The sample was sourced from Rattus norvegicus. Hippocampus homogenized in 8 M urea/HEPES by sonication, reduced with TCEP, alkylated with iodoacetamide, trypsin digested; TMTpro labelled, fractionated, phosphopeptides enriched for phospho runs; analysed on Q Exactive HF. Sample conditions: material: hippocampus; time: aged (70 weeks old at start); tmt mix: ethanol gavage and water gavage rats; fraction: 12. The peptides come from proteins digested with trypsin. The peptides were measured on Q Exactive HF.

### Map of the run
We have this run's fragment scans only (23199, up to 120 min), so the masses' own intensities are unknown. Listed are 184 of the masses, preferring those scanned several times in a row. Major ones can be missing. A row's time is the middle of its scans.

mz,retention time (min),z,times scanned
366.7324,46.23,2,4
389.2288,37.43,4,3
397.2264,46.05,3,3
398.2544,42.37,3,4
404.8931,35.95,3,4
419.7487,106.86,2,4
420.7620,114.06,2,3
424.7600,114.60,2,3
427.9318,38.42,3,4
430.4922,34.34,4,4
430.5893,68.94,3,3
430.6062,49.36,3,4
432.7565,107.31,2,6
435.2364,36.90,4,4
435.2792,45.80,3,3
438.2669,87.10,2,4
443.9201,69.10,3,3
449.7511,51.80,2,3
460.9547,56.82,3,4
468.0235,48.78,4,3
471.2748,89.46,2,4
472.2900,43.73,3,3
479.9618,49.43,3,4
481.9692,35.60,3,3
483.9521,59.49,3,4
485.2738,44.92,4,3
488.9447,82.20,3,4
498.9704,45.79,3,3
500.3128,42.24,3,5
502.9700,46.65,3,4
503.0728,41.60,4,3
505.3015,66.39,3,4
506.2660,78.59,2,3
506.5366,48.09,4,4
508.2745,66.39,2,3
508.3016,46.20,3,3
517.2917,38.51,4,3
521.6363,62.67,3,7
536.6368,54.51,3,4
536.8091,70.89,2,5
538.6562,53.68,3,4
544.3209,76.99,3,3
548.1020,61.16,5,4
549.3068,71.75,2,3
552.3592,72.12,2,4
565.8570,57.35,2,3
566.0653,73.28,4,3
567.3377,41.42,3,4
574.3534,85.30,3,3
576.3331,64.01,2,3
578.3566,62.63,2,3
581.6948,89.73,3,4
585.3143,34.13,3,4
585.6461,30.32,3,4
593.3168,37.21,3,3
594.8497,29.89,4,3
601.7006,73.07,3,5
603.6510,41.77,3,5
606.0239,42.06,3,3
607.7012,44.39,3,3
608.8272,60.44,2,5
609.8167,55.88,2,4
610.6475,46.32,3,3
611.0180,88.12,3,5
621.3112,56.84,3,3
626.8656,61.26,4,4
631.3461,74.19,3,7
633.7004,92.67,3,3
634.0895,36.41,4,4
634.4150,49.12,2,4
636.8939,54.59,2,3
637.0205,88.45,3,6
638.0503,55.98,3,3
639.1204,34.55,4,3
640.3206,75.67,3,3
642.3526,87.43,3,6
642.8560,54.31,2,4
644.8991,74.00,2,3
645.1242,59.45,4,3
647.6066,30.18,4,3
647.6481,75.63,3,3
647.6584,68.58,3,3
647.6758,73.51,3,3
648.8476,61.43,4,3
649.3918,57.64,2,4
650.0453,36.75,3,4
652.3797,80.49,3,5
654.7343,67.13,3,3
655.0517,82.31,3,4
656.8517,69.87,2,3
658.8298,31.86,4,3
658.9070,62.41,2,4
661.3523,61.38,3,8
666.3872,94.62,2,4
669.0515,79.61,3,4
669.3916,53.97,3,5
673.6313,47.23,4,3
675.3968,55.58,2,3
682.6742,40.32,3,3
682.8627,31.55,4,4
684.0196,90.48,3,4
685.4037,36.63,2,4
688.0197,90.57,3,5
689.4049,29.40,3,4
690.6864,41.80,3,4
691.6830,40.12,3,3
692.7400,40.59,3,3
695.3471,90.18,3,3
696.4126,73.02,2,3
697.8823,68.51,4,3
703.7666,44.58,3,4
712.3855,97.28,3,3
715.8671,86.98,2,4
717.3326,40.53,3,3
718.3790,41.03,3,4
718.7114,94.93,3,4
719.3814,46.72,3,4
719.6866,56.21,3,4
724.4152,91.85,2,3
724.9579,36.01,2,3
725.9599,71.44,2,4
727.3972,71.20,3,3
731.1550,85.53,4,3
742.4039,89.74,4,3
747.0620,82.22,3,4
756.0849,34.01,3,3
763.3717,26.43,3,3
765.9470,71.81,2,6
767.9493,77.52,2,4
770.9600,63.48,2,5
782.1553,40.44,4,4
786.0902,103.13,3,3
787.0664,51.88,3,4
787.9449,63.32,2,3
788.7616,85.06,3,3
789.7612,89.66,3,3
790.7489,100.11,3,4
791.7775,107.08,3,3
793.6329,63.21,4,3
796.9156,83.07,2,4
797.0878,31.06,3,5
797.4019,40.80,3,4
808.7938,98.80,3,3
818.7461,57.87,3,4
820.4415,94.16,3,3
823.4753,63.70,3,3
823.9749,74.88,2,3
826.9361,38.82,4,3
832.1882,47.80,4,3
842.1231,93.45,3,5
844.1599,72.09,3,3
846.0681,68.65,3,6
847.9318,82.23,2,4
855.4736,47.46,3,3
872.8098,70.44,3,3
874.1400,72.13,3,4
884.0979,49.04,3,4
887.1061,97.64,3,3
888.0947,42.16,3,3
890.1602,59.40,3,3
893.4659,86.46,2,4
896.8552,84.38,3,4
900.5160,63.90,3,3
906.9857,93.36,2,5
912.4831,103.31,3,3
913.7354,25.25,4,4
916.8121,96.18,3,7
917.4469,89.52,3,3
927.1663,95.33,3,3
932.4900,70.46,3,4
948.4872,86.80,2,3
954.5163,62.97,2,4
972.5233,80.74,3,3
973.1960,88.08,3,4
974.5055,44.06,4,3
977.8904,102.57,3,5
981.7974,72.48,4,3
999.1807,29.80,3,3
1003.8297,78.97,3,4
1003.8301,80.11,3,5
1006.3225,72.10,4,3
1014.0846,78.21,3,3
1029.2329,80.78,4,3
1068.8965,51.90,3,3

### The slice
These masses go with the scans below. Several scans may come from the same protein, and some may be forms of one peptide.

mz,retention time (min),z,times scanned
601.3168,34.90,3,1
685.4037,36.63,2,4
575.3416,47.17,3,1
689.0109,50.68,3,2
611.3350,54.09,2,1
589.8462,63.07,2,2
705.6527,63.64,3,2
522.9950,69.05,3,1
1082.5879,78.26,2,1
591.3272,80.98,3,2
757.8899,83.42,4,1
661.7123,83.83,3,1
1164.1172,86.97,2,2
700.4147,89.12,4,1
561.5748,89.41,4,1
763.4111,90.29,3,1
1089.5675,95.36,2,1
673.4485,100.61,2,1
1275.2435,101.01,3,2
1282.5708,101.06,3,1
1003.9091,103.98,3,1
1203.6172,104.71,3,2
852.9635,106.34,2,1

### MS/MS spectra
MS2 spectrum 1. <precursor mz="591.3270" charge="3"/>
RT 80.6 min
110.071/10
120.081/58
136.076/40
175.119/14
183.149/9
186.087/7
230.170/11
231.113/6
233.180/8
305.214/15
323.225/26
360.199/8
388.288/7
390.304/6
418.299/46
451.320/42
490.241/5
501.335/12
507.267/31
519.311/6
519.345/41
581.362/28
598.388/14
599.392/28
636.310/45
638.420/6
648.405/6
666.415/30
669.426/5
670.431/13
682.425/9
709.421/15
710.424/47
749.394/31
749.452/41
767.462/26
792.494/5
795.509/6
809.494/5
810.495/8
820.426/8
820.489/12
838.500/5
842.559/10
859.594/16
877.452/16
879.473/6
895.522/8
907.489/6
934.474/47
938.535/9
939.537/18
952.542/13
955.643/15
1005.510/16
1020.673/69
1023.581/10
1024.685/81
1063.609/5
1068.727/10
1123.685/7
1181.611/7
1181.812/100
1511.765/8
Explained peaks: 175.119: y1+ +R, 360.199: y3+ +GQ, 507.267: y4+ +F, 636.310: y5+ +E, 749.394: y6+ +I, 820.426: y7+ +A, 877.452: y8+ +G, 934.474: y9+ +G, 1005.510: y10+ +A, 418.299: b1+ +(+304.21)-L, 519.345: b2+ +T, 666.415: b3+ +F, 767.462: b4+ +T, 838.500: b5+ +A, 895.522: b6+ +G, 952.542: b7+ +G, 1023.581: b8+ +A, 490.241: y4-NH3+, 501.335: b2-H2O+, 648.405: b3-H2O+, 749.452: b4-H2O+, 820.489: b5-H2O+, 390.304: a1+, 638.420: a3+, 186.087: GQ internal, 120.081: immonium F, 305.214: cleaved tag
Peptide call: (+304.21)-LTFTAGGAIEFGQR
Probability: 99%

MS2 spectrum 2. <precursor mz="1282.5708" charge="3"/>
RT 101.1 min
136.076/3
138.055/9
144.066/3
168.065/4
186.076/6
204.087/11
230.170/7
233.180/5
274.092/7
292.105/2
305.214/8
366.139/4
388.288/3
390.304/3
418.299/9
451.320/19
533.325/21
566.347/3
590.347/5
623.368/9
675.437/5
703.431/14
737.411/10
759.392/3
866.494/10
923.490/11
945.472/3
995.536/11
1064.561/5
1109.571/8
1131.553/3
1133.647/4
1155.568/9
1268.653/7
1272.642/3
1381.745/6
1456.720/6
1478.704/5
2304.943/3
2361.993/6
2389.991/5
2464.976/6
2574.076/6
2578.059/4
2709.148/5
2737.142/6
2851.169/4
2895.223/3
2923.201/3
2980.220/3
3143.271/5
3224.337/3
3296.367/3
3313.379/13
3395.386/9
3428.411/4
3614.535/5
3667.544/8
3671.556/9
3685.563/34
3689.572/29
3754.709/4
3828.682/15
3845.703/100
Explained peaks: none made
Peptide call: no peptide assigned

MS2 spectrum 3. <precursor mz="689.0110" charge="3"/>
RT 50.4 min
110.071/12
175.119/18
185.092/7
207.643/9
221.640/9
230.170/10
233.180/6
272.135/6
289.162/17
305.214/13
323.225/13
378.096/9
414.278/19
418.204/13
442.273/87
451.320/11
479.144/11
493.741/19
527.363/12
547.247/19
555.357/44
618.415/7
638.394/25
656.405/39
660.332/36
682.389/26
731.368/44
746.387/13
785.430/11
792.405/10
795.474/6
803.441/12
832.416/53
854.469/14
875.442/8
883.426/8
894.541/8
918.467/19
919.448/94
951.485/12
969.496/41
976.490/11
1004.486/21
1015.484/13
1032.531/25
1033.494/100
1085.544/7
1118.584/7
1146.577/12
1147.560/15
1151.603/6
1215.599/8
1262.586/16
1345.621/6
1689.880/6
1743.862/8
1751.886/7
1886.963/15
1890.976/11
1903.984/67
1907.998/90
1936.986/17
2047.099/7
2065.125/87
Explained peaks: 175.119: y1+ +R, 289.162: y2+ +N, 418.204: y3+ +E, 547.247: y4+ +E, 660.332: y5+ +L, 731.368: y6+ +A, 832.416: y7+ +T, 919.448: y8+ +S, 1032.531: y9+ +L, 1147.560: y10+ +D, 1262.586: y11+ +D, 442.273: b1+ +(+304.21)-H, 221.640: b1++, 555.357: b2+ +I, 656.405: b3+ +T, 803.441: b4+ +M(+15.99), 918.467: b5+ +D, 1033.494: b6+ +D, 1146.577: b7+ +L, 272.135: y2-NH3+, 1345.621: y12-CH4SO+, 638.394: b3-H2O+, 785.430: b4-H2O+, 854.469: b5-CH4SO+, 969.496: b6-CH4SO+, 1015.484: b6-H2O+, 1215.599: b8-H2O+, 414.278: a1+, 527.363: a2+, 1118.584: a7+, 378.096: M(+15.99)DD internal, 479.144: TM(+15.99)DD internal, 110.071: immonium H, 305.214: cleaved tag
Peptide call: (+304.21)-HITM(+15.99)DDLSTALEENR
Probability: 99%

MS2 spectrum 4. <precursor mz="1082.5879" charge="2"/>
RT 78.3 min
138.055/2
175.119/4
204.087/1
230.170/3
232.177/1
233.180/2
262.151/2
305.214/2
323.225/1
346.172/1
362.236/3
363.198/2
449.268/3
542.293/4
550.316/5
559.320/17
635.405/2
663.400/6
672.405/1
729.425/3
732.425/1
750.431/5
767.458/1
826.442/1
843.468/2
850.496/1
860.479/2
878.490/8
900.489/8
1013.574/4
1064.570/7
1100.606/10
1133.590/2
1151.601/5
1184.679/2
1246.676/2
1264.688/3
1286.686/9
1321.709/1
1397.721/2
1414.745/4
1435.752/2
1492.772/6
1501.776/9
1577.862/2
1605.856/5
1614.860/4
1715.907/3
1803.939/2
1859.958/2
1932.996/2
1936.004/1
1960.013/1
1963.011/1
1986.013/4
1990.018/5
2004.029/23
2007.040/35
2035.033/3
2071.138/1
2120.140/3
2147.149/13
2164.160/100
Explained peaks: 175.119: y1+ +R, 262.151: y2+ +S, 363.198: y3+ +T, 559.320: y5+ +PV, 672.405: y6+ +I, 729.425: y7+ +G, 843.468: y8+ +N, 900.489: y9+ +G, 1013.574: y10+ +L, 1100.606: y11+ +S, 1286.686: y12+ +W, 1414.745: y13+ +Q, 1501.776: y14+ +S, 1614.860: y15+ +L, 1715.907: y16+ +T, 362.236: b1+ +(+304.21)-G, 449.268: b2+ +S, 550.316: b3+ +T, 663.400: b4+ +L, 750.431: b5+ +S, 878.490: b6+ +Q, 1064.570: b7+ +W, 1151.601: b8+ +S, 1264.688: b9+ +L, 1321.709: b10+ +G, 1435.752: b11+ +N, 1492.772: b12+ +G, 1605.856: b13+ +I, 346.172: y3-NH3+, 542.293: y5-NH3+, 826.442: y8-NH3+, 1397.721: y13-NH3+, 732.425: b5-H2O+, 860.479: b6-H2O+, 1133.590: b8-H2O+, 1246.676: b9-H2O+, 635.405: a4+, 850.496: a6+, 1577.862: a13+, 2164.160: precursor+, 305.214: cleaved tag
Peptide call: (+304.21)-GSTLSQWSLGNGIPVTSR
Probability: 99%

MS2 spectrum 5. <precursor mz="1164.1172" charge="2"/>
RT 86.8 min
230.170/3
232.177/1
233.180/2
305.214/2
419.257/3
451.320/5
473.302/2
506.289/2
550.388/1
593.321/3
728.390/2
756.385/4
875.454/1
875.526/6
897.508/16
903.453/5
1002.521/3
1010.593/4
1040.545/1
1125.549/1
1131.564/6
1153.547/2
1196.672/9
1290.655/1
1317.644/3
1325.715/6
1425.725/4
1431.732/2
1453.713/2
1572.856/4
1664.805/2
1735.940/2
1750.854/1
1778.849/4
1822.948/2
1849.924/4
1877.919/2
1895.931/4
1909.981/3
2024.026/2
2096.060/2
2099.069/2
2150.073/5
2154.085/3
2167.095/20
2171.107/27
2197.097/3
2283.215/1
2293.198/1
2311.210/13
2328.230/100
Explained peaks: none made
Peptide call: unassigned

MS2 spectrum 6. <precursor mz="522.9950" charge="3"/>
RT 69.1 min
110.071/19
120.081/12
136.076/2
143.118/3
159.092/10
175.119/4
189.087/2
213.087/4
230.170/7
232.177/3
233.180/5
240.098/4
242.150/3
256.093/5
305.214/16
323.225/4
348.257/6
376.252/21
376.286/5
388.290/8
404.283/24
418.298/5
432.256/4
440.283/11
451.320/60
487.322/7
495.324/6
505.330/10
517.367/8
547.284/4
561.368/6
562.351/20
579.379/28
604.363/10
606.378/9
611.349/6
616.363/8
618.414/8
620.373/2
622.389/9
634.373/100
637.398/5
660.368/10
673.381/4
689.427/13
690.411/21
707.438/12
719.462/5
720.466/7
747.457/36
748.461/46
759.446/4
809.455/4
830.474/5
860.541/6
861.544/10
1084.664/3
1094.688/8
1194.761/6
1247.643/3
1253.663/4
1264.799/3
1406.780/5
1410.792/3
Explained peaks: 451.320: y1+ +K(+304.21), 579.379: y2+ +Q, 707.438: y3+ +Q, 404.283: b1+ +(+304.21)-V, 505.330: b2+ +T, 634.373: b3+ +E, 747.457: b4+ +L, 860.541: b5+ +L, 561.368: y2-H2O+, 562.351: y2-NH3+, 689.427: y3-H2O+, 690.411: y3-NH3+, 487.322: b2-H2O+, 616.363: b3-H2O+, 376.286: a1+, 606.378: a3+, 719.462: a4+, 242.150: LQ internal, 305.214: cleaved tag
Peptide call: (+304.21)-VTELLQQK(+304.21)
Probability: 99%

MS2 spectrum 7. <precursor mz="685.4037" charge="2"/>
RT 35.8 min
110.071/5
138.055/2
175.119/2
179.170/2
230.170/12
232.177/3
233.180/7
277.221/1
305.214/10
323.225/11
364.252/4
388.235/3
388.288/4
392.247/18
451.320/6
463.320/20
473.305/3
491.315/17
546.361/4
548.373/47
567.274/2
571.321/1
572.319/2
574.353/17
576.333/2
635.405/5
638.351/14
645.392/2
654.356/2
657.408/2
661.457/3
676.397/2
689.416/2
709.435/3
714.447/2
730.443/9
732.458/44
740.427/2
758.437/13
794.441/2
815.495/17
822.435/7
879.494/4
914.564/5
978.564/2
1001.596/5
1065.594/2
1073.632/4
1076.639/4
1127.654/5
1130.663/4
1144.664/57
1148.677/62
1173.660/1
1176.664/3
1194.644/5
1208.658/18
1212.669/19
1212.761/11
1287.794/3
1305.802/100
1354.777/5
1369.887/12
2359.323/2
Explained peaks: 451.320: y1+ +K(+304.21), 548.373: y2+ +P, 635.405: y3+ +S, 732.458: y4+ +P, 879.494: y5+ +M(+15.99), 978.564: y6+ +V, 392.247: b1+ +(+304.21)-S, 491.315: b2+ +V, 638.351: b3+ +M(+15.99), 822.435: b5+ +PS, 714.447: y4-H2O+, 815.495: y5-CH4SO+, 914.564: y6-CH4SO+, 473.305: b2-H2O+, 574.353: b3-CH4SO+, 758.437: b5-CH4SO+, 364.252: a1+, 463.320: a2+, 794.441: a5+, 676.397: precursor-H2O++, 305.214: cleaved tag
Peptide call: (+304.21)-SVM(+15.99)PSPK(+304.21)
Probability: 99%

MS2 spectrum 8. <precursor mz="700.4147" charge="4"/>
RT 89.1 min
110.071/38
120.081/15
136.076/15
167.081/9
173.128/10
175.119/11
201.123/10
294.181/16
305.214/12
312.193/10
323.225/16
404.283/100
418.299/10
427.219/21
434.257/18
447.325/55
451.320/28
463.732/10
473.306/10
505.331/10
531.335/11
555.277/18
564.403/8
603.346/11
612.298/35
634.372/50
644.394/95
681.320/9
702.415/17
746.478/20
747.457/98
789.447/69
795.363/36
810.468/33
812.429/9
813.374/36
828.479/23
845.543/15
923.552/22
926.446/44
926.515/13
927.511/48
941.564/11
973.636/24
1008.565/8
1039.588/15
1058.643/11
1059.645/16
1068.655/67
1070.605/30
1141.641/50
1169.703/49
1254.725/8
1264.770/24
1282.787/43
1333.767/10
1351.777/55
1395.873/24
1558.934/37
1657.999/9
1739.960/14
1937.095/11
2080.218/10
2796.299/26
Explained peaks: 175.119: y1+ +R, 418.299: b1+ +(+304.21)-L, 505.331: b2+ +S, 634.372: b3+ +E, 747.457: b4+ +I, 1058.643: b7+ +PLT, 1068.655: y8-NH3+, 110.071: immonium H, 305.214: cleaved tag, 1059.645: b7+ isotope
Peptide call: (+304.21)-LSEIPLTLHSVSELVRLC(+57.02)LRR with an M+3 precursor
Probability: 90%

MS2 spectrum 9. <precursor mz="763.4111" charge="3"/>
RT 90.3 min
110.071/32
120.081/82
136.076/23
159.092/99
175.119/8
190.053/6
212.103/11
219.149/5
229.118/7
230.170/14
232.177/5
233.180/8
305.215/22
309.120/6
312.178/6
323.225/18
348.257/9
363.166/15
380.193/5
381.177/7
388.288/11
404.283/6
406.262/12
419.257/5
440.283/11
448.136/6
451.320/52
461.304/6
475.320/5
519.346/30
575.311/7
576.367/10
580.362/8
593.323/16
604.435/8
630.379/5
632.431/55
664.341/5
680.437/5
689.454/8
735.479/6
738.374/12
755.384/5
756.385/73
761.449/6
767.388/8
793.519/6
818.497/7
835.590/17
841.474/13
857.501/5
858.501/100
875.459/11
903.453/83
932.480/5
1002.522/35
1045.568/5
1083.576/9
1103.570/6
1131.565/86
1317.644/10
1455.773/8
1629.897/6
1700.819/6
Explained peaks: 451.320: y1+ +K(+304.21), 761.449: y4+ +NN(-17.03)V, 858.501: y5+ +P, 419.257: b1+ +(+304.21)-N, 593.323: b3+ +SS, 756.385: b4+ +Y, 903.453: b5+ +F, 1002.522: b6+ +V, 1131.565: b7+ +E, 1317.644: b8+ +W, 630.379: y3-NH3+, 841.474: y5-NH3+, 575.311: b3-H2O+, 738.374: b4-H2O+, 875.459: a5+, 1103.570: a7+, 212.103: PN internal, 229.118: VE internal, 309.120: PNN(-17.03) internal, 120.081: immonium F, 136.076: immonium Y, 159.092: immonium W, 305.215: cleaved tag
Peptide call: (+304.21)-NSSYFVEWIPNN(-17.03)VK(+304.21)
Probability: 65%
Alternatives: (+304.21)-NSSYFVEWIPN(-17.03)NVK(+304.21), probability 5%

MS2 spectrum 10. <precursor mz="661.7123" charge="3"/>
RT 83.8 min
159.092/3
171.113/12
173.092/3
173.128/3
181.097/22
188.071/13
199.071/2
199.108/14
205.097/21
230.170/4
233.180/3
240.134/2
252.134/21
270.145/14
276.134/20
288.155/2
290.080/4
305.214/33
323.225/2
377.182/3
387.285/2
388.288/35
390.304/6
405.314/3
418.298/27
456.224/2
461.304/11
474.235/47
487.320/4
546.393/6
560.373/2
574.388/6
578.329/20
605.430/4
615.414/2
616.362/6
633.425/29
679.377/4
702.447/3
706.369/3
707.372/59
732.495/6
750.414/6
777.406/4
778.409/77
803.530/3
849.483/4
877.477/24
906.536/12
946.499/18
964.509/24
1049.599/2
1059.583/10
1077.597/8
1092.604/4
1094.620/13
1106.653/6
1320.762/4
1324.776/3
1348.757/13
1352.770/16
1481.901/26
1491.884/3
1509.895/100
Explained peaks: 205.097: y1+ +W, 276.134: y2+ +A, 377.182: y3+ +T, 474.235: y4+ +P, 906.536: y5+ +K(+304.21), 1106.653: y7+ +SL, 418.298: b1+ +(+304.21)-I, 578.329: b2+ +C(+57.02), 707.372: b3+ +E, 778.409: b4+ +A, 877.477: b5+ +V, 964.509: b6+ +S, 1077.597: b7+ +L, 1509.895: b8+ +K(+304.21), 456.224: y4-H2O+, 946.499: b6-H2O+, 1059.583: b7-H2O+, 1491.884: b8-H2O+, 390.304: a1+, 679.377: a3+, 750.414: a4+, 849.483: a5+, 1049.599: a7+, 1481.901: a8+, 171.113: AV internal, 173.092: TA internal, 181.097: PT-H2O internal, 199.108: PT internal, 252.134: PTA-H2O internal, 270.145: PTA internal, 290.080: C(+57.02)E internal, 546.393: LK(+304.21) internal, 615.414: SLK(+304.21)-H2O internal, 633.425: SLK(+304.21) internal, 702.447: K(+304.21)PTA internal, 732.495: VSLK(+304.21) internal, 159.092: immonium W, 305.214: cleaved tag
Peptide call: (+304.21)-IC(+57.02)EAVSLK(+304.21)PTAW
Probability: 99%

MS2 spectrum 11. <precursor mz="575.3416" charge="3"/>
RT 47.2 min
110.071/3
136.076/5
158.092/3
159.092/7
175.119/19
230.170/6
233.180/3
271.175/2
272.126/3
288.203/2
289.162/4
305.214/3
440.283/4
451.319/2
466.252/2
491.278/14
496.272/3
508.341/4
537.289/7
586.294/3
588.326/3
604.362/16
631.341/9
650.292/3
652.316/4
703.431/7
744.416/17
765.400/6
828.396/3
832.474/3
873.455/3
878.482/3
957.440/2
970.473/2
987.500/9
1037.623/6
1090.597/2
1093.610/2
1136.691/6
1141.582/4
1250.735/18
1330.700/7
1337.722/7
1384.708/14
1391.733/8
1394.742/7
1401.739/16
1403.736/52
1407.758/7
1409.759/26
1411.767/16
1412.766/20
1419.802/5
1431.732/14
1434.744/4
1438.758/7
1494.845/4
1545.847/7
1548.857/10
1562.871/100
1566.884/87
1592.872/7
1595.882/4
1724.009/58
Explained peaks: 175.119: y1+ +R, 288.203: y2+ +L, 588.326: y4+ +NW, 744.416: y6+ +GV, 873.455: y7+ +E, 987.500: y8+ +N, 1037.623: b4+, 1136.691: b5+ +V, 1250.735: b6+ +N, 158.092: y1-NH3+, 271.175: y2-NH3+, 970.473: y8-NH3+, 1724.009: precursor+, 159.092: immonium W, 305.214: cleaved tag
Peptide call: (+304.21)-K(+304.21)NEGVNWLR
Probability: 90%

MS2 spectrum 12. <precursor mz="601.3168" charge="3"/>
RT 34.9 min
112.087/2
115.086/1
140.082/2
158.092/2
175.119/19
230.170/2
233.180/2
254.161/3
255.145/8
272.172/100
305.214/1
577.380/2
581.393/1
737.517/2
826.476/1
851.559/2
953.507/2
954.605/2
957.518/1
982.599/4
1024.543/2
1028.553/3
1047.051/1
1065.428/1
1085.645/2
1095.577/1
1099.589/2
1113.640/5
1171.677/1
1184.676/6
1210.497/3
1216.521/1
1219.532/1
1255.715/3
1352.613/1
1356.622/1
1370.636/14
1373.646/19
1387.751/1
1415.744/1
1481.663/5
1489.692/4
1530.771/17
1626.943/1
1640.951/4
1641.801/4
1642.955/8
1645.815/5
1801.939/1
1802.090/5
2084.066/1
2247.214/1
Explained peaks: 175.119: y1+ +R, 272.172: y2+ +P, 1065.428: y9+, 737.517: b1+ +(+304.21)-K(+304.21), 851.559: b2+ +N, 982.599: b3+ +M, 1113.640: b4+ +M, 1184.676: b5+ +A, 1255.715: b6+ +A, 1415.744: b7+ +C(+57.02), 1530.771: b8+ +D, 158.092: y1-NH3+, 254.161: y2-H2O+, 255.145: y2-NH3+, 954.605: a3+, 1085.645: a4+, 1387.751: a7+, 1801.939: precursor+, 112.087: immonium R-NH3, 305.214: cleaved tag
Peptide call: (+304.21)-K(+304.21)NMMAAC(+57.02)DPR
Probability: 99%

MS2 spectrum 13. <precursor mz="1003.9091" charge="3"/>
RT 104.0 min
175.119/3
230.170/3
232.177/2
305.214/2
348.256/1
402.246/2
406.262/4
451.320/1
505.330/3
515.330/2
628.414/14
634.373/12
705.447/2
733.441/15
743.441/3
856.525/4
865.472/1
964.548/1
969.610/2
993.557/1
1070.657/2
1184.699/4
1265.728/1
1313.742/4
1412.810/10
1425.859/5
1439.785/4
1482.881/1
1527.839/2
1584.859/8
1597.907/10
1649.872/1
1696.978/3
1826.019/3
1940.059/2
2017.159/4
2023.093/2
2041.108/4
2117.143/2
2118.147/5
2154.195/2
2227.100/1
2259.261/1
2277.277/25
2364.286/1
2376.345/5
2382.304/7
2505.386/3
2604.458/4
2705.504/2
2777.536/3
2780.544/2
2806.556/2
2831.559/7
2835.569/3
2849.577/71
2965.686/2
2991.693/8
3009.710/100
Explained peaks: 175.119: y1+ +R, 402.246: y4+ +GGL, 515.330: y5+ +L, 628.414: y6+ +I, 743.441: y7+ +D, 856.525: y8+ +L, 969.610: y9+ +I, 1070.657: y10+ +T, 1184.699: y11+ +N, 1313.742: y12+ +E, 1412.810: y13+ +V, 1527.839: y14+ +D, 1584.859: y15+ +G, 2017.159: y16+ +K(+304.21), 2277.277: y18+ +PY, 2376.345: y19+ +V, 2505.386: y20+ +E, 2604.458: y21+ +V, 406.262: b1+ +(+304.21)-T, 505.330: b2+ +V, 634.373: b3+ +E, 733.441: b4+ +V, 993.557: b6+ +PY, 1425.859: b7+ +K(+304.21), 1482.881: b8+ +G, 1597.907: b9+ +D, 1696.978: b10+ +V, 1826.019: b11+ +E, 1940.059: b12+ +N, 2041.108: b13+ +T, 2154.195: b14+ +I, 2382.304: b16+ +LD, 2259.261: y18-H2O+, 2023.093: b13-H2O+, 2364.286: b16-H2O+, 2705.504: b20-NH3+, 705.447: a4+, 3009.710: precursor+, 865.472: PYK(+304.21)GD internal, 964.548: PYK(+304.21)GDV internal, 305.214: cleaved tag
Peptide call: (+304.21)-TVEVPYK(+304.21)GDVENTILDILGGLR
Probability: 99%

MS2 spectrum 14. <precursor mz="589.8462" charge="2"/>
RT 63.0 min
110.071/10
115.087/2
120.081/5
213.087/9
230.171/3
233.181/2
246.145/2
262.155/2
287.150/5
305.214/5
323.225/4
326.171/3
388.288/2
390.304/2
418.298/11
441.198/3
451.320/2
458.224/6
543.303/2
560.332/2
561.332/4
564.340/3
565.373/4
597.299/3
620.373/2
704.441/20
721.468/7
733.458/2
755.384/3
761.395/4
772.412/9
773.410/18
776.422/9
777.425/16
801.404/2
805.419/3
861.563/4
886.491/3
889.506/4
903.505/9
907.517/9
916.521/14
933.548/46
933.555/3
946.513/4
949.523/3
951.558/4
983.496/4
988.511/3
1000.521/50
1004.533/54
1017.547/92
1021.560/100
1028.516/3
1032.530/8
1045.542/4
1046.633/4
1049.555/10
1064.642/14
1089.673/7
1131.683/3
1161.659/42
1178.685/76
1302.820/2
Explained peaks: 246.145: y2+ +LN, 458.224: y4+ +PD, 761.395: y6+ +FR, 418.298: b1+ +(+304.21)-L, 565.373: b2+ +F, 721.468: b3+ +R, 933.548: b5+ +PD, 1046.633: b6+ +L, 441.198: y4-NH3+, 597.299: y5-NH3+, 704.441: b3-NH3+, 916.521: b5-NH3+, 390.304: a1+, 1178.685: precursor+, 120.081: immonium F, 305.214: cleaved tag
Peptide call: (+304.21)-LFRPDLN
Probability: 90%

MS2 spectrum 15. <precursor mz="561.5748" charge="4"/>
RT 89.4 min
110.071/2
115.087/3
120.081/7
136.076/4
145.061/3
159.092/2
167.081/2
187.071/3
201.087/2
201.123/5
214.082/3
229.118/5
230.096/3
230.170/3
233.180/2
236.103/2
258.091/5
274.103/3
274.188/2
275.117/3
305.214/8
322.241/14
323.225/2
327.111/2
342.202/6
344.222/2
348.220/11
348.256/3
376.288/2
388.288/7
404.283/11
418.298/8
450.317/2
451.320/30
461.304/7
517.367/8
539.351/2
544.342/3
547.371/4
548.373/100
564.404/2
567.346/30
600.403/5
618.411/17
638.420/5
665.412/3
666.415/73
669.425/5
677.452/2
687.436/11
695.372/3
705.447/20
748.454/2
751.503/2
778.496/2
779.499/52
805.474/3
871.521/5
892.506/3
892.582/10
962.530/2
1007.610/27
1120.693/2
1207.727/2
Explained peaks: 451.320: y1+ +K(+304.21), 548.373: y2+ +P, 748.454: y4+ +EA, 805.474: y5+ +G, 892.506: y6+ +S, 404.283: b1+ +(+304.21)-V, 567.346: b2+ +Y, 666.415: b3+ +V, 779.499: b4+ +I, 892.582: b5+ +I, 1007.610: b6+ +D, 1120.693: b7+ +L, 1207.727: b8+ +S, 376.288: a1+, 539.351: a2+, 638.420: a3+, 751.503: a4+, 145.061: SG internal, 187.071: GE internal, 201.087: EA internal, 201.123: LS internal, 229.118: ID internal, 274.103: SGE internal, 342.202: IID internal, 136.076: immonium Y, 305.214: cleaved tag
Peptide call: (+304.21)-VYVIIDLSGSSGEAPK(+304.21)
Probability: 99%

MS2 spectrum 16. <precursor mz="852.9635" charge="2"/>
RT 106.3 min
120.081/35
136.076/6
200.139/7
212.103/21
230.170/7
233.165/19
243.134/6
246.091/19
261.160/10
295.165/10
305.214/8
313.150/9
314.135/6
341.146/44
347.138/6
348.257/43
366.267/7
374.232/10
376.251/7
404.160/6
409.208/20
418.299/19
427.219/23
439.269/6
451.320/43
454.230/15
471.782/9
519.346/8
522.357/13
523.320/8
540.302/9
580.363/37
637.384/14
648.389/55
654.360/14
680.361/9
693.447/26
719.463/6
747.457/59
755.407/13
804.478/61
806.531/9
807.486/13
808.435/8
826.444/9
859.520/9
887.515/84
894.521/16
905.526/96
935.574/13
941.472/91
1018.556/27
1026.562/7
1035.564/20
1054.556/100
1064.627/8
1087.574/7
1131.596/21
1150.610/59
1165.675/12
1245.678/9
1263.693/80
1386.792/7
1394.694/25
Explained peaks: 295.165: y2+ +LY, 418.299: b1+ +(+304.21)-I, 519.346: b2+ +T, 648.389: b3+ +E, 747.457: b4+ +V, 804.478: b5+ +G, 905.526: b6+ +T, 1150.610: b8+ +MN, 1263.693: b9+ +L, 887.515: b6-H2O+, 1018.556: b7-H2O+, 1245.678: b9-H2O+, 719.463: a4+, 233.165: LF-CO internal, 246.091: MN internal, 261.160: LF internal, 347.138: TMN internal, 404.160: GTMN internal, 120.081: immonium F, 136.076: immonium Y, 305.214: cleaved tag
Peptide call: (+304.21)-ITEVGTMNLFLY
Probability: 99%

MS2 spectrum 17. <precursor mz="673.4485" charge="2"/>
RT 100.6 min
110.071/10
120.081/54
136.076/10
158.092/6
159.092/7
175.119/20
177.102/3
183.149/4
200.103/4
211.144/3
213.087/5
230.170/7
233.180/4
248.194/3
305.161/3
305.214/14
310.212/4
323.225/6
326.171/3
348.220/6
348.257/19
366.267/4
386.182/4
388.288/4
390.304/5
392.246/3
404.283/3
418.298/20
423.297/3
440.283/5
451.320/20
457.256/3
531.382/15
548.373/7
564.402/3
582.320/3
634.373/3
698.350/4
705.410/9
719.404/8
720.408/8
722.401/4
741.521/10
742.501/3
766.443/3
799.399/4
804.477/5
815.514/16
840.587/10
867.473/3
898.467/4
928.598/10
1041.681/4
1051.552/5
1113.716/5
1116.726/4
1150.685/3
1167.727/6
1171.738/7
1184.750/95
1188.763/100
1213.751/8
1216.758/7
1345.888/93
Explained peaks: 175.119: y1+ +R, 815.514: y7+, 928.598: y8+ +L, 418.298: b1+ +(+304.21)-L, 531.382: b2+ +L, 741.521: b4+ +PL, 840.587: b5+ +V, 158.092: y1-NH3+, 305.161: y2-NH3+, 390.304: a1+, 1345.888: precursor+, 310.212: PLV internal, 423.297: LPLV internal, 120.081: immonium F, 305.214: cleaved tag
Peptide call: (+304.21)-LLPLVIAFR
Probability: 99%

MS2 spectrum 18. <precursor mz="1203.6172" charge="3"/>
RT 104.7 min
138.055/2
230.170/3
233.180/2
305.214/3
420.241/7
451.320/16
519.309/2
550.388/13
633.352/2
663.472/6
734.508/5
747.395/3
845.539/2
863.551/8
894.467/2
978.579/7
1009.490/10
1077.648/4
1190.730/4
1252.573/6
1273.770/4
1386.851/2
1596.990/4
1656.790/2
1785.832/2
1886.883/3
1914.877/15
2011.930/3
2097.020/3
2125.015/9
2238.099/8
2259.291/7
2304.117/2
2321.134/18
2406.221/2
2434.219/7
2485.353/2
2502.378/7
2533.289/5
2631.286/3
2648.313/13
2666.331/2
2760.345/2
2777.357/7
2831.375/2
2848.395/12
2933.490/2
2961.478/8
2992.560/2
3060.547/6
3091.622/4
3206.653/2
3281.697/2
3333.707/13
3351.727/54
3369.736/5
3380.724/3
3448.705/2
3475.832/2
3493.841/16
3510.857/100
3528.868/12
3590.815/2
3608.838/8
Explained peaks: 451.320: y1+ +K(+304.21), 550.388: y2+ +V, 663.472: y3+ +I, 734.508: y4+ +A, 863.551: y5+ +E, 978.579: y6+ +D, 1077.648: y7+ +V, 1190.730: y8+ +L, 420.241: b1+ +(+304.21)-D, 519.309: b2+ +V, 633.352: b3+ +N, 747.395: b4+ +N, 894.467: b5+ +F, 1009.490: b6+ +D, 1252.573: b8+ +QD, 1656.790: b11+ +FTR, 1785.832: b12+ +E, 1914.877: b13+ +E, 2011.930: b14+ +P, 2125.015: b15+ +I, 2238.099: b16+ +L, 2631.286: b19+ +T(+79.97)LV, 845.539: y5-H2O+, 1273.770: y9-H3PO4+, 1386.851: y10-H3PO4+, 1596.990: y12-H3PO4+, 2259.291: y17-H3PO4+, 2502.378: y19-H3PO4+, 2992.560: y23-H3PO4+, 3091.622: y24-H3PO4+, 2321.134: b17-H3PO4+, 2434.219: b18-H3PO4+, 2533.289: b19-H3PO4+, 2648.313: b20-H3PO4+, 2777.357: b21-H3PO4+, 2848.395: b22-H3PO4+, 2961.478: b23-H3PO4+, 3060.547: b24-H3PO4+, 1886.883: a13+, 2097.020: a15+, 3608.838: precursor+, 305.214: cleaved tag
Peptide call: (+304.21)-DVNNFDQDFTREEPILT(+79.97)LVDEAIVK(+304.21)
Probability: 99%

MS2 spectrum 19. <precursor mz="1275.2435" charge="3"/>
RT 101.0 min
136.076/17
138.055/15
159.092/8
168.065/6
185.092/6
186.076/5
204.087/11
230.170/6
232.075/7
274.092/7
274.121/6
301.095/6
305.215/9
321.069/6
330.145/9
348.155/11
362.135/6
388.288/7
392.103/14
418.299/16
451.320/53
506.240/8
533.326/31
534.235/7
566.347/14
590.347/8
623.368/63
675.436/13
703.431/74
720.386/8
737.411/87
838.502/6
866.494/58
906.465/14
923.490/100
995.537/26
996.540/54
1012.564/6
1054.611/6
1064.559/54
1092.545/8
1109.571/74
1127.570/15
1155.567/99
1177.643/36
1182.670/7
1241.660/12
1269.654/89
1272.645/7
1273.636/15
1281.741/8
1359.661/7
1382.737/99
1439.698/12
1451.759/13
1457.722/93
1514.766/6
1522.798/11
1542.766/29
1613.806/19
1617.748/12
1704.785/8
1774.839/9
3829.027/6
Explained peaks: 451.320: y1+ +K(+304.21), 566.347: y2+ +D, 623.368: y3+ +G, 737.411: y4+ +N, 923.490: y5+ +W, 1109.571: y6+ +W, 1359.661: y8+ +SY, 418.299: b1+ +(+304.21)-L, 533.326: b2+ +D, 590.347: b3+ +G, 703.431: b4+ +L, 866.494: b5+ +Y, 995.537: b6+ +E, 1155.567: b7+ +C(+57.02), 720.386: y4-NH3+, 906.465: y5-NH3+, 1092.545: y6-NH3+, 1439.698: y9-NH3+, 675.436: a4+, 838.502: a5+, 1127.570: a7+, 185.092: PS internal, 232.075: C(+57.02)A internal, 274.121: C(+57.02)I internal, 321.069: C(+57.02)C(+57.02) internal, 330.145: PSY-H2O internal, 348.155: PSY internal, 392.103: C(+57.02)AC(+57.02) internal, 534.235: PSYW internal, 136.076: immonium Y, 159.092: immonium W, 305.215: cleaved tag
Peptide call: (+304.21)-LDGLYEC(+57.02)ILC(+57.02)AC(+57.02)C(+57.02)STSC(+57.02)PSYWWNGDK(+304.21)
Probability: 99%

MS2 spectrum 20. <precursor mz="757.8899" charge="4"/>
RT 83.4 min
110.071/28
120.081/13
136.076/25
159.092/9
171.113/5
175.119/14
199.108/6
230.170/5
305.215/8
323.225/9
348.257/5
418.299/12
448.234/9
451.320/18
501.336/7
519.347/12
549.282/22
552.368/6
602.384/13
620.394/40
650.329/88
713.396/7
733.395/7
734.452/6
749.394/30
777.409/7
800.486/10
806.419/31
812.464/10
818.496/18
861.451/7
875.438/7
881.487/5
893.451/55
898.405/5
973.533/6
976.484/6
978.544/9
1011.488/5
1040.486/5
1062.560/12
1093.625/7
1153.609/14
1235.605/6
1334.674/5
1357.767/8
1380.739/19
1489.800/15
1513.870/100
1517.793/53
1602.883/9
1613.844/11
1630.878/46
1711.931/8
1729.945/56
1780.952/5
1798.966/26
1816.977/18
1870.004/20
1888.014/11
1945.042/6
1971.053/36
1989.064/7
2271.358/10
Explained peaks: 175.119: y1+ +R, 448.234: y3+ +C(+57.02)L, 549.282: y4+ +T, 650.329: y5+ +T, 749.394: y6+ +V, 806.419: y7+ +G, 893.451: y8+ +S, 1040.486: y9+ +M(+15.99), 418.299: b1+ +(+304.21)-L, 519.347: b2+ +T, 620.394: b3+ +T, 818.496: b5+ +PT, 1153.609: b8+ +YGD, 1380.739: b10+ +LN, 1517.793: b11+ +H, 1630.878: b12+ +L, 1729.945: b13+ +V, 1816.977: b14+ +S, 1888.014: b15+ +A, 1989.064: b16+ +T, 875.438: y8-H2O+, 976.484: y9-CH4SO+, 1235.605: y12-CH4SO+, 1334.674: y13-CH4SO+, 501.336: b2-H2O+, 602.384: b3-H2O+, 800.486: b5-H2O+, 1613.844: b12-NH3+, 1711.931: b13-H2O+, 1798.966: b14-H2O+, 1870.004: b15-H2O+, 1971.053: b16-H2O+, 1489.800: a11+, 1602.883: a12+, 171.113: TP-CO internal, 199.108: TP internal, 110.071: immonium H, 136.076: immonium Y, 305.215: cleaved tag
Peptide call: (+304.21)-LTTPTYGDLNHLVSATM(+15.99)SGVTTC(+57.02)LR
Probability: 99%
Probably co-isolated: (+304.21)-GFGFVC(+57.02)FSSPEEATK(+304.21), charge 3, m/z 757.72; its peaks: 451.320: y1+, 552.368: y2+, 713.396: b4+, 812.464: b5+, 881.487: y5+, 978.544: y6+

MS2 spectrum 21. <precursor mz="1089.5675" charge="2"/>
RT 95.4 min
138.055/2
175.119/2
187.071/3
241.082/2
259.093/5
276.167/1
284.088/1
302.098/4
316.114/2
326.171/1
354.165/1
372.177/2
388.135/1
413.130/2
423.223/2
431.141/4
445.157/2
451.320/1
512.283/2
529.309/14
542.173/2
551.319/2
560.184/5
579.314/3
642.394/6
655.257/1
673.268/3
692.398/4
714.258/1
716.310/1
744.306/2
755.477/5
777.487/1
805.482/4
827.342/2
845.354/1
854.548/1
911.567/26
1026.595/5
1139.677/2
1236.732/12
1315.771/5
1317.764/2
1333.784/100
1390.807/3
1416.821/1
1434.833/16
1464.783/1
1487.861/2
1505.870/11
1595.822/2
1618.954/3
Explained peaks: 175.119: y1+ +R, 276.167: y2+ +T, 529.309: y5+ +PGV, 642.394: y6+ +L, 755.477: y7+ +I, 854.548: y8+ +V, 911.567: y9+ +G, 1026.595: y10+ +D, 1139.677: y11+ +L, 1236.732: y12+ +P, 1333.784: y13+ +P, 1434.833: y14+ +T, 1505.870: y15+ +A, 1618.954: y16+ +L, 302.098: b3+ +DGE, 431.141: b4+ +E, 560.184: b5+ +E, 673.268: b6+ +L, 744.306: b7+ +A, 845.354: b8+ +T, 512.283: y5-NH3+, 1315.771: y13-H2O+, 1416.821: y14-H2O+, 1487.861: y15-H2O+, 284.088: b3-H2O+, 413.130: b4-H2O+, 542.173: b5-H2O+, 655.257: b6-H2O+, 827.342: b8-H2O+, 716.310: a7+, 187.071: GE internal, 241.082: EE-H2O internal, 259.093: EE internal, 316.114: GEE internal, 326.171: PLD internal, 354.165: EEL-H2O internal, 372.177: EEL internal, 388.135: EEE internal, 423.223: PPLD internal, 445.157: GEEE internal, 579.314: PPLDGV internal
Peptide call: DGEEELATPPLDGVILPGVTR
Probability: 99%

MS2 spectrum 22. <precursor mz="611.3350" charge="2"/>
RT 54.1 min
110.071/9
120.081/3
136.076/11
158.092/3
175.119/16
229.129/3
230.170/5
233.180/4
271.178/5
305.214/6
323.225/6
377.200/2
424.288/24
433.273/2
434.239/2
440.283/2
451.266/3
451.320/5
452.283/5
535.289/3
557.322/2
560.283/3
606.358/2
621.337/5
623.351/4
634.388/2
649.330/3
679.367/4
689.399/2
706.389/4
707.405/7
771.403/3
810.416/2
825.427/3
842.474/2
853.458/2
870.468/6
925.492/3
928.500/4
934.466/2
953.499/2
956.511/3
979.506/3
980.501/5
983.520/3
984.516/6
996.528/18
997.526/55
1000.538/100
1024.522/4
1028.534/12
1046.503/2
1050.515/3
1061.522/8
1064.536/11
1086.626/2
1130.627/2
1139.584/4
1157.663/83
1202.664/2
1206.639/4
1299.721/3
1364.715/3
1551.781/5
Explained peaks: 175.119: y1+ +R, 451.266: y3+ +YL, 623.351: y5+ +AT, 452.283: b1+ +(+304.21)-F, 771.403: b4+ +M(+15.99)AT, 934.466: b5+ +Y, 158.092: y1-NH3+, 271.178: y2-NH3+, 434.239: y3-NH3+, 535.289: y4-NH3+, 706.389: y6-CH4SO+, 606.358: b3-CH4SO+, 707.405: b4-CH4SO+, 870.468: b5-CH4SO+, 424.288: a1+, 120.081: immonium F, 136.076: immonium Y, 305.214: cleaved tag
Peptide call: (+304.21)-FM(+15.99)ATYLR
Probability: 99%

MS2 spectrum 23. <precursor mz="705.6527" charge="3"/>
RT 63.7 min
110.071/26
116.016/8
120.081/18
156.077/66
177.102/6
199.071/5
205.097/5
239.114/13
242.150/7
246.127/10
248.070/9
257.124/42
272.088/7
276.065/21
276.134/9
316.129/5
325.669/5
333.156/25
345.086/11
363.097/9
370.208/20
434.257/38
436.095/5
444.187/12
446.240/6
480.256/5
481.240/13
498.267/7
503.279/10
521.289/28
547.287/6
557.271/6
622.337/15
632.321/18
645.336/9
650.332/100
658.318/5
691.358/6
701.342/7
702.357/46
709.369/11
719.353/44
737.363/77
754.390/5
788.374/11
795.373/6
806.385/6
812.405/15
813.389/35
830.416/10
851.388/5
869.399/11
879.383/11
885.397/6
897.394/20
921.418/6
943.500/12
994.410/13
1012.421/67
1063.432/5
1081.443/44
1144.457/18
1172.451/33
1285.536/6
Explained peaks: 156.077: y1+ +H, 257.124: y2+ +T, 370.208: y3+ +L, 498.267: y4+ +Q, 645.336: y5+ +F, 702.357: y6+ +G, 830.416: y7+ +Q, 943.500: y8+ +L, 434.257: b1+ +(+304.21)-E, 521.289: b2+ +S, 650.332: b3+ +E, 737.363: b4+ +S, 897.394: b5+ +C(+57.02), 1012.421: b6+ +D, 1172.451: b7+ +C(+57.02), 1285.536: b8+ +L, 239.114: y2-H2O+, 480.256: y4-H2O+, 481.240: y4-NH3+, 812.405: y7-H2O+, 813.389: y7-NH3+, 503.279: b2-H2O+, 632.321: b3-H2O+, 719.353: b4-H2O+, 879.383: b5-H2O+, 994.410: b6-H2O+, 622.337: a3+, 709.369: a4+, 869.399: a5+, 1144.457: a7+, 177.102: GF-CO internal, 205.097: GF internal, 242.150: LQ internal, 248.070: SC(+57.02) internal, 276.065: C(+57.02)D internal, 276.134: FQ internal, 333.156: QGF internal, 345.086: SC(+57.02)D-H2O internal, 363.097: SC(+57.02)D internal, 436.095: C(+57.02)DC(+57.02) internal, 446.240: LQGF internal, 110.071: immonium H, 120.081: immonium F
Peptide call: (+304.21)-ESESC(+57.02)DC(+57.02)LQGFQLTH
Probability: 99%

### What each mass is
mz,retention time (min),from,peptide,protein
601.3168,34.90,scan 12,(+304.21)-K(+304.21)NMMAAC(+57.02)DPR,Tubb2a (or a close relative)
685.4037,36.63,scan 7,(+304.21)-SVM(+15.99)PSPK(+304.21),Tubb2a (or a close relative)
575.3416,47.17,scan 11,(+304.21)-K(+304.21)NEGVNWLR,Chmp1a
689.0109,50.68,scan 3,(+304.21)-HITM(+15.99)DDLSTALEENR,Bcat1
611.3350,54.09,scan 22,(+304.21)-FM(+15.99)ATYLR,Prkce (or a close relative)
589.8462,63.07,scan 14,(+304.21)-LFRPDLN,Bcat1
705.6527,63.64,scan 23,(+304.21)-ESESC(+57.02)DC(+57.02)LQGFQLTH,Tubb2a (or a close relative)
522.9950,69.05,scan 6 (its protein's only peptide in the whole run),(+304.21)-VTELLQQK(+304.21),Cdk5rap3 (rests on one peptide)
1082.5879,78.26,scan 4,(+304.21)-GSTLSQWSLGNGIPVTSR,Ermp1
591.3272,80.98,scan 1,(+304.21)-LTFTAGGAIEFGQR,Wbp2
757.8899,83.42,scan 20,(+304.21)-LTTPTYGDLNHLVSATM(+15.99)SGVTTC(+57.02)LR,Tubb2a (or a close relative)
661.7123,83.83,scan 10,(+304.21)-IC(+57.02)EAVSLK(+304.21)PTAW,Prkce
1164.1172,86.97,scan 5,not assigned,-
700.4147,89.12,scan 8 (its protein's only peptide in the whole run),(+304.21)-LSEIPLTLHSVSELVRLC(+57.02)LRR with an M+3 precursor,Baz1b (rests on one peptide)
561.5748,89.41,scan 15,(+304.21)-VYVIIDLSGSSGEAPK(+304.21),Prkce
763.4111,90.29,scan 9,(+304.21)-NSSYFVEWIPNN(-17.03)VK(+304.21) (uncertain),"Tubb2a (or a close relative), if the peptide is right"
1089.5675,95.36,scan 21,DGEEELATPPLDGVILPGVTR,Bcat1
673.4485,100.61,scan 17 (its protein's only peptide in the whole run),(+304.21)-LLPLVIAFR,Tut7 (rests on one peptide)
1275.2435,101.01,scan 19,(+304.21)-LDGLYEC(+57.02)ILC(+57.02)AC(+57.02)C(+57.02)STSC(+57.02)PSYWWNGDK(+304.21),Sdhb
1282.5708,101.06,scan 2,not assigned,-
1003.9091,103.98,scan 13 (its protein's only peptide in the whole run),(+304.21)-TVEVPYK(+304.21)GDVENTILDILGGLR,Gmpr (rests on one peptide)
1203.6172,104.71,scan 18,(+304.21)-DVNNFDQDFTREEPILT(+79.97)LVDEAIVK(+304.21),Prkce
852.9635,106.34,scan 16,(+304.21)-ITEVGTMNLFLY,Bcat1

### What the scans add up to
- Scans 3, 14, 16 and 21: 4 peptides of Branched-chain-amino-acid aminotransferase, cytosolic (Bcat1, P54690). These scans cover residues 135-141, 280-291, 296-316 and 335-349 of its 411 residues.
- Scans 7, 12, 20 and 23: 4 peptides of Tubulin beta-2A chain (Tubb2a, P85108). These scans cover residues 123-137, 168-174, 217-241 and 297-306 of its 445 residues. Each could also come from a close relative. Scan 9 may belong here too.
- Scans 10, 15, 18 and 22: 4 peptides of Protein kinase C epsilon type (Prkce, P09216). These scans cover residues 12-23, 125-140, 172-178 and 694-718 of its 737 residues. 1 of the peptides could also come from a close relative.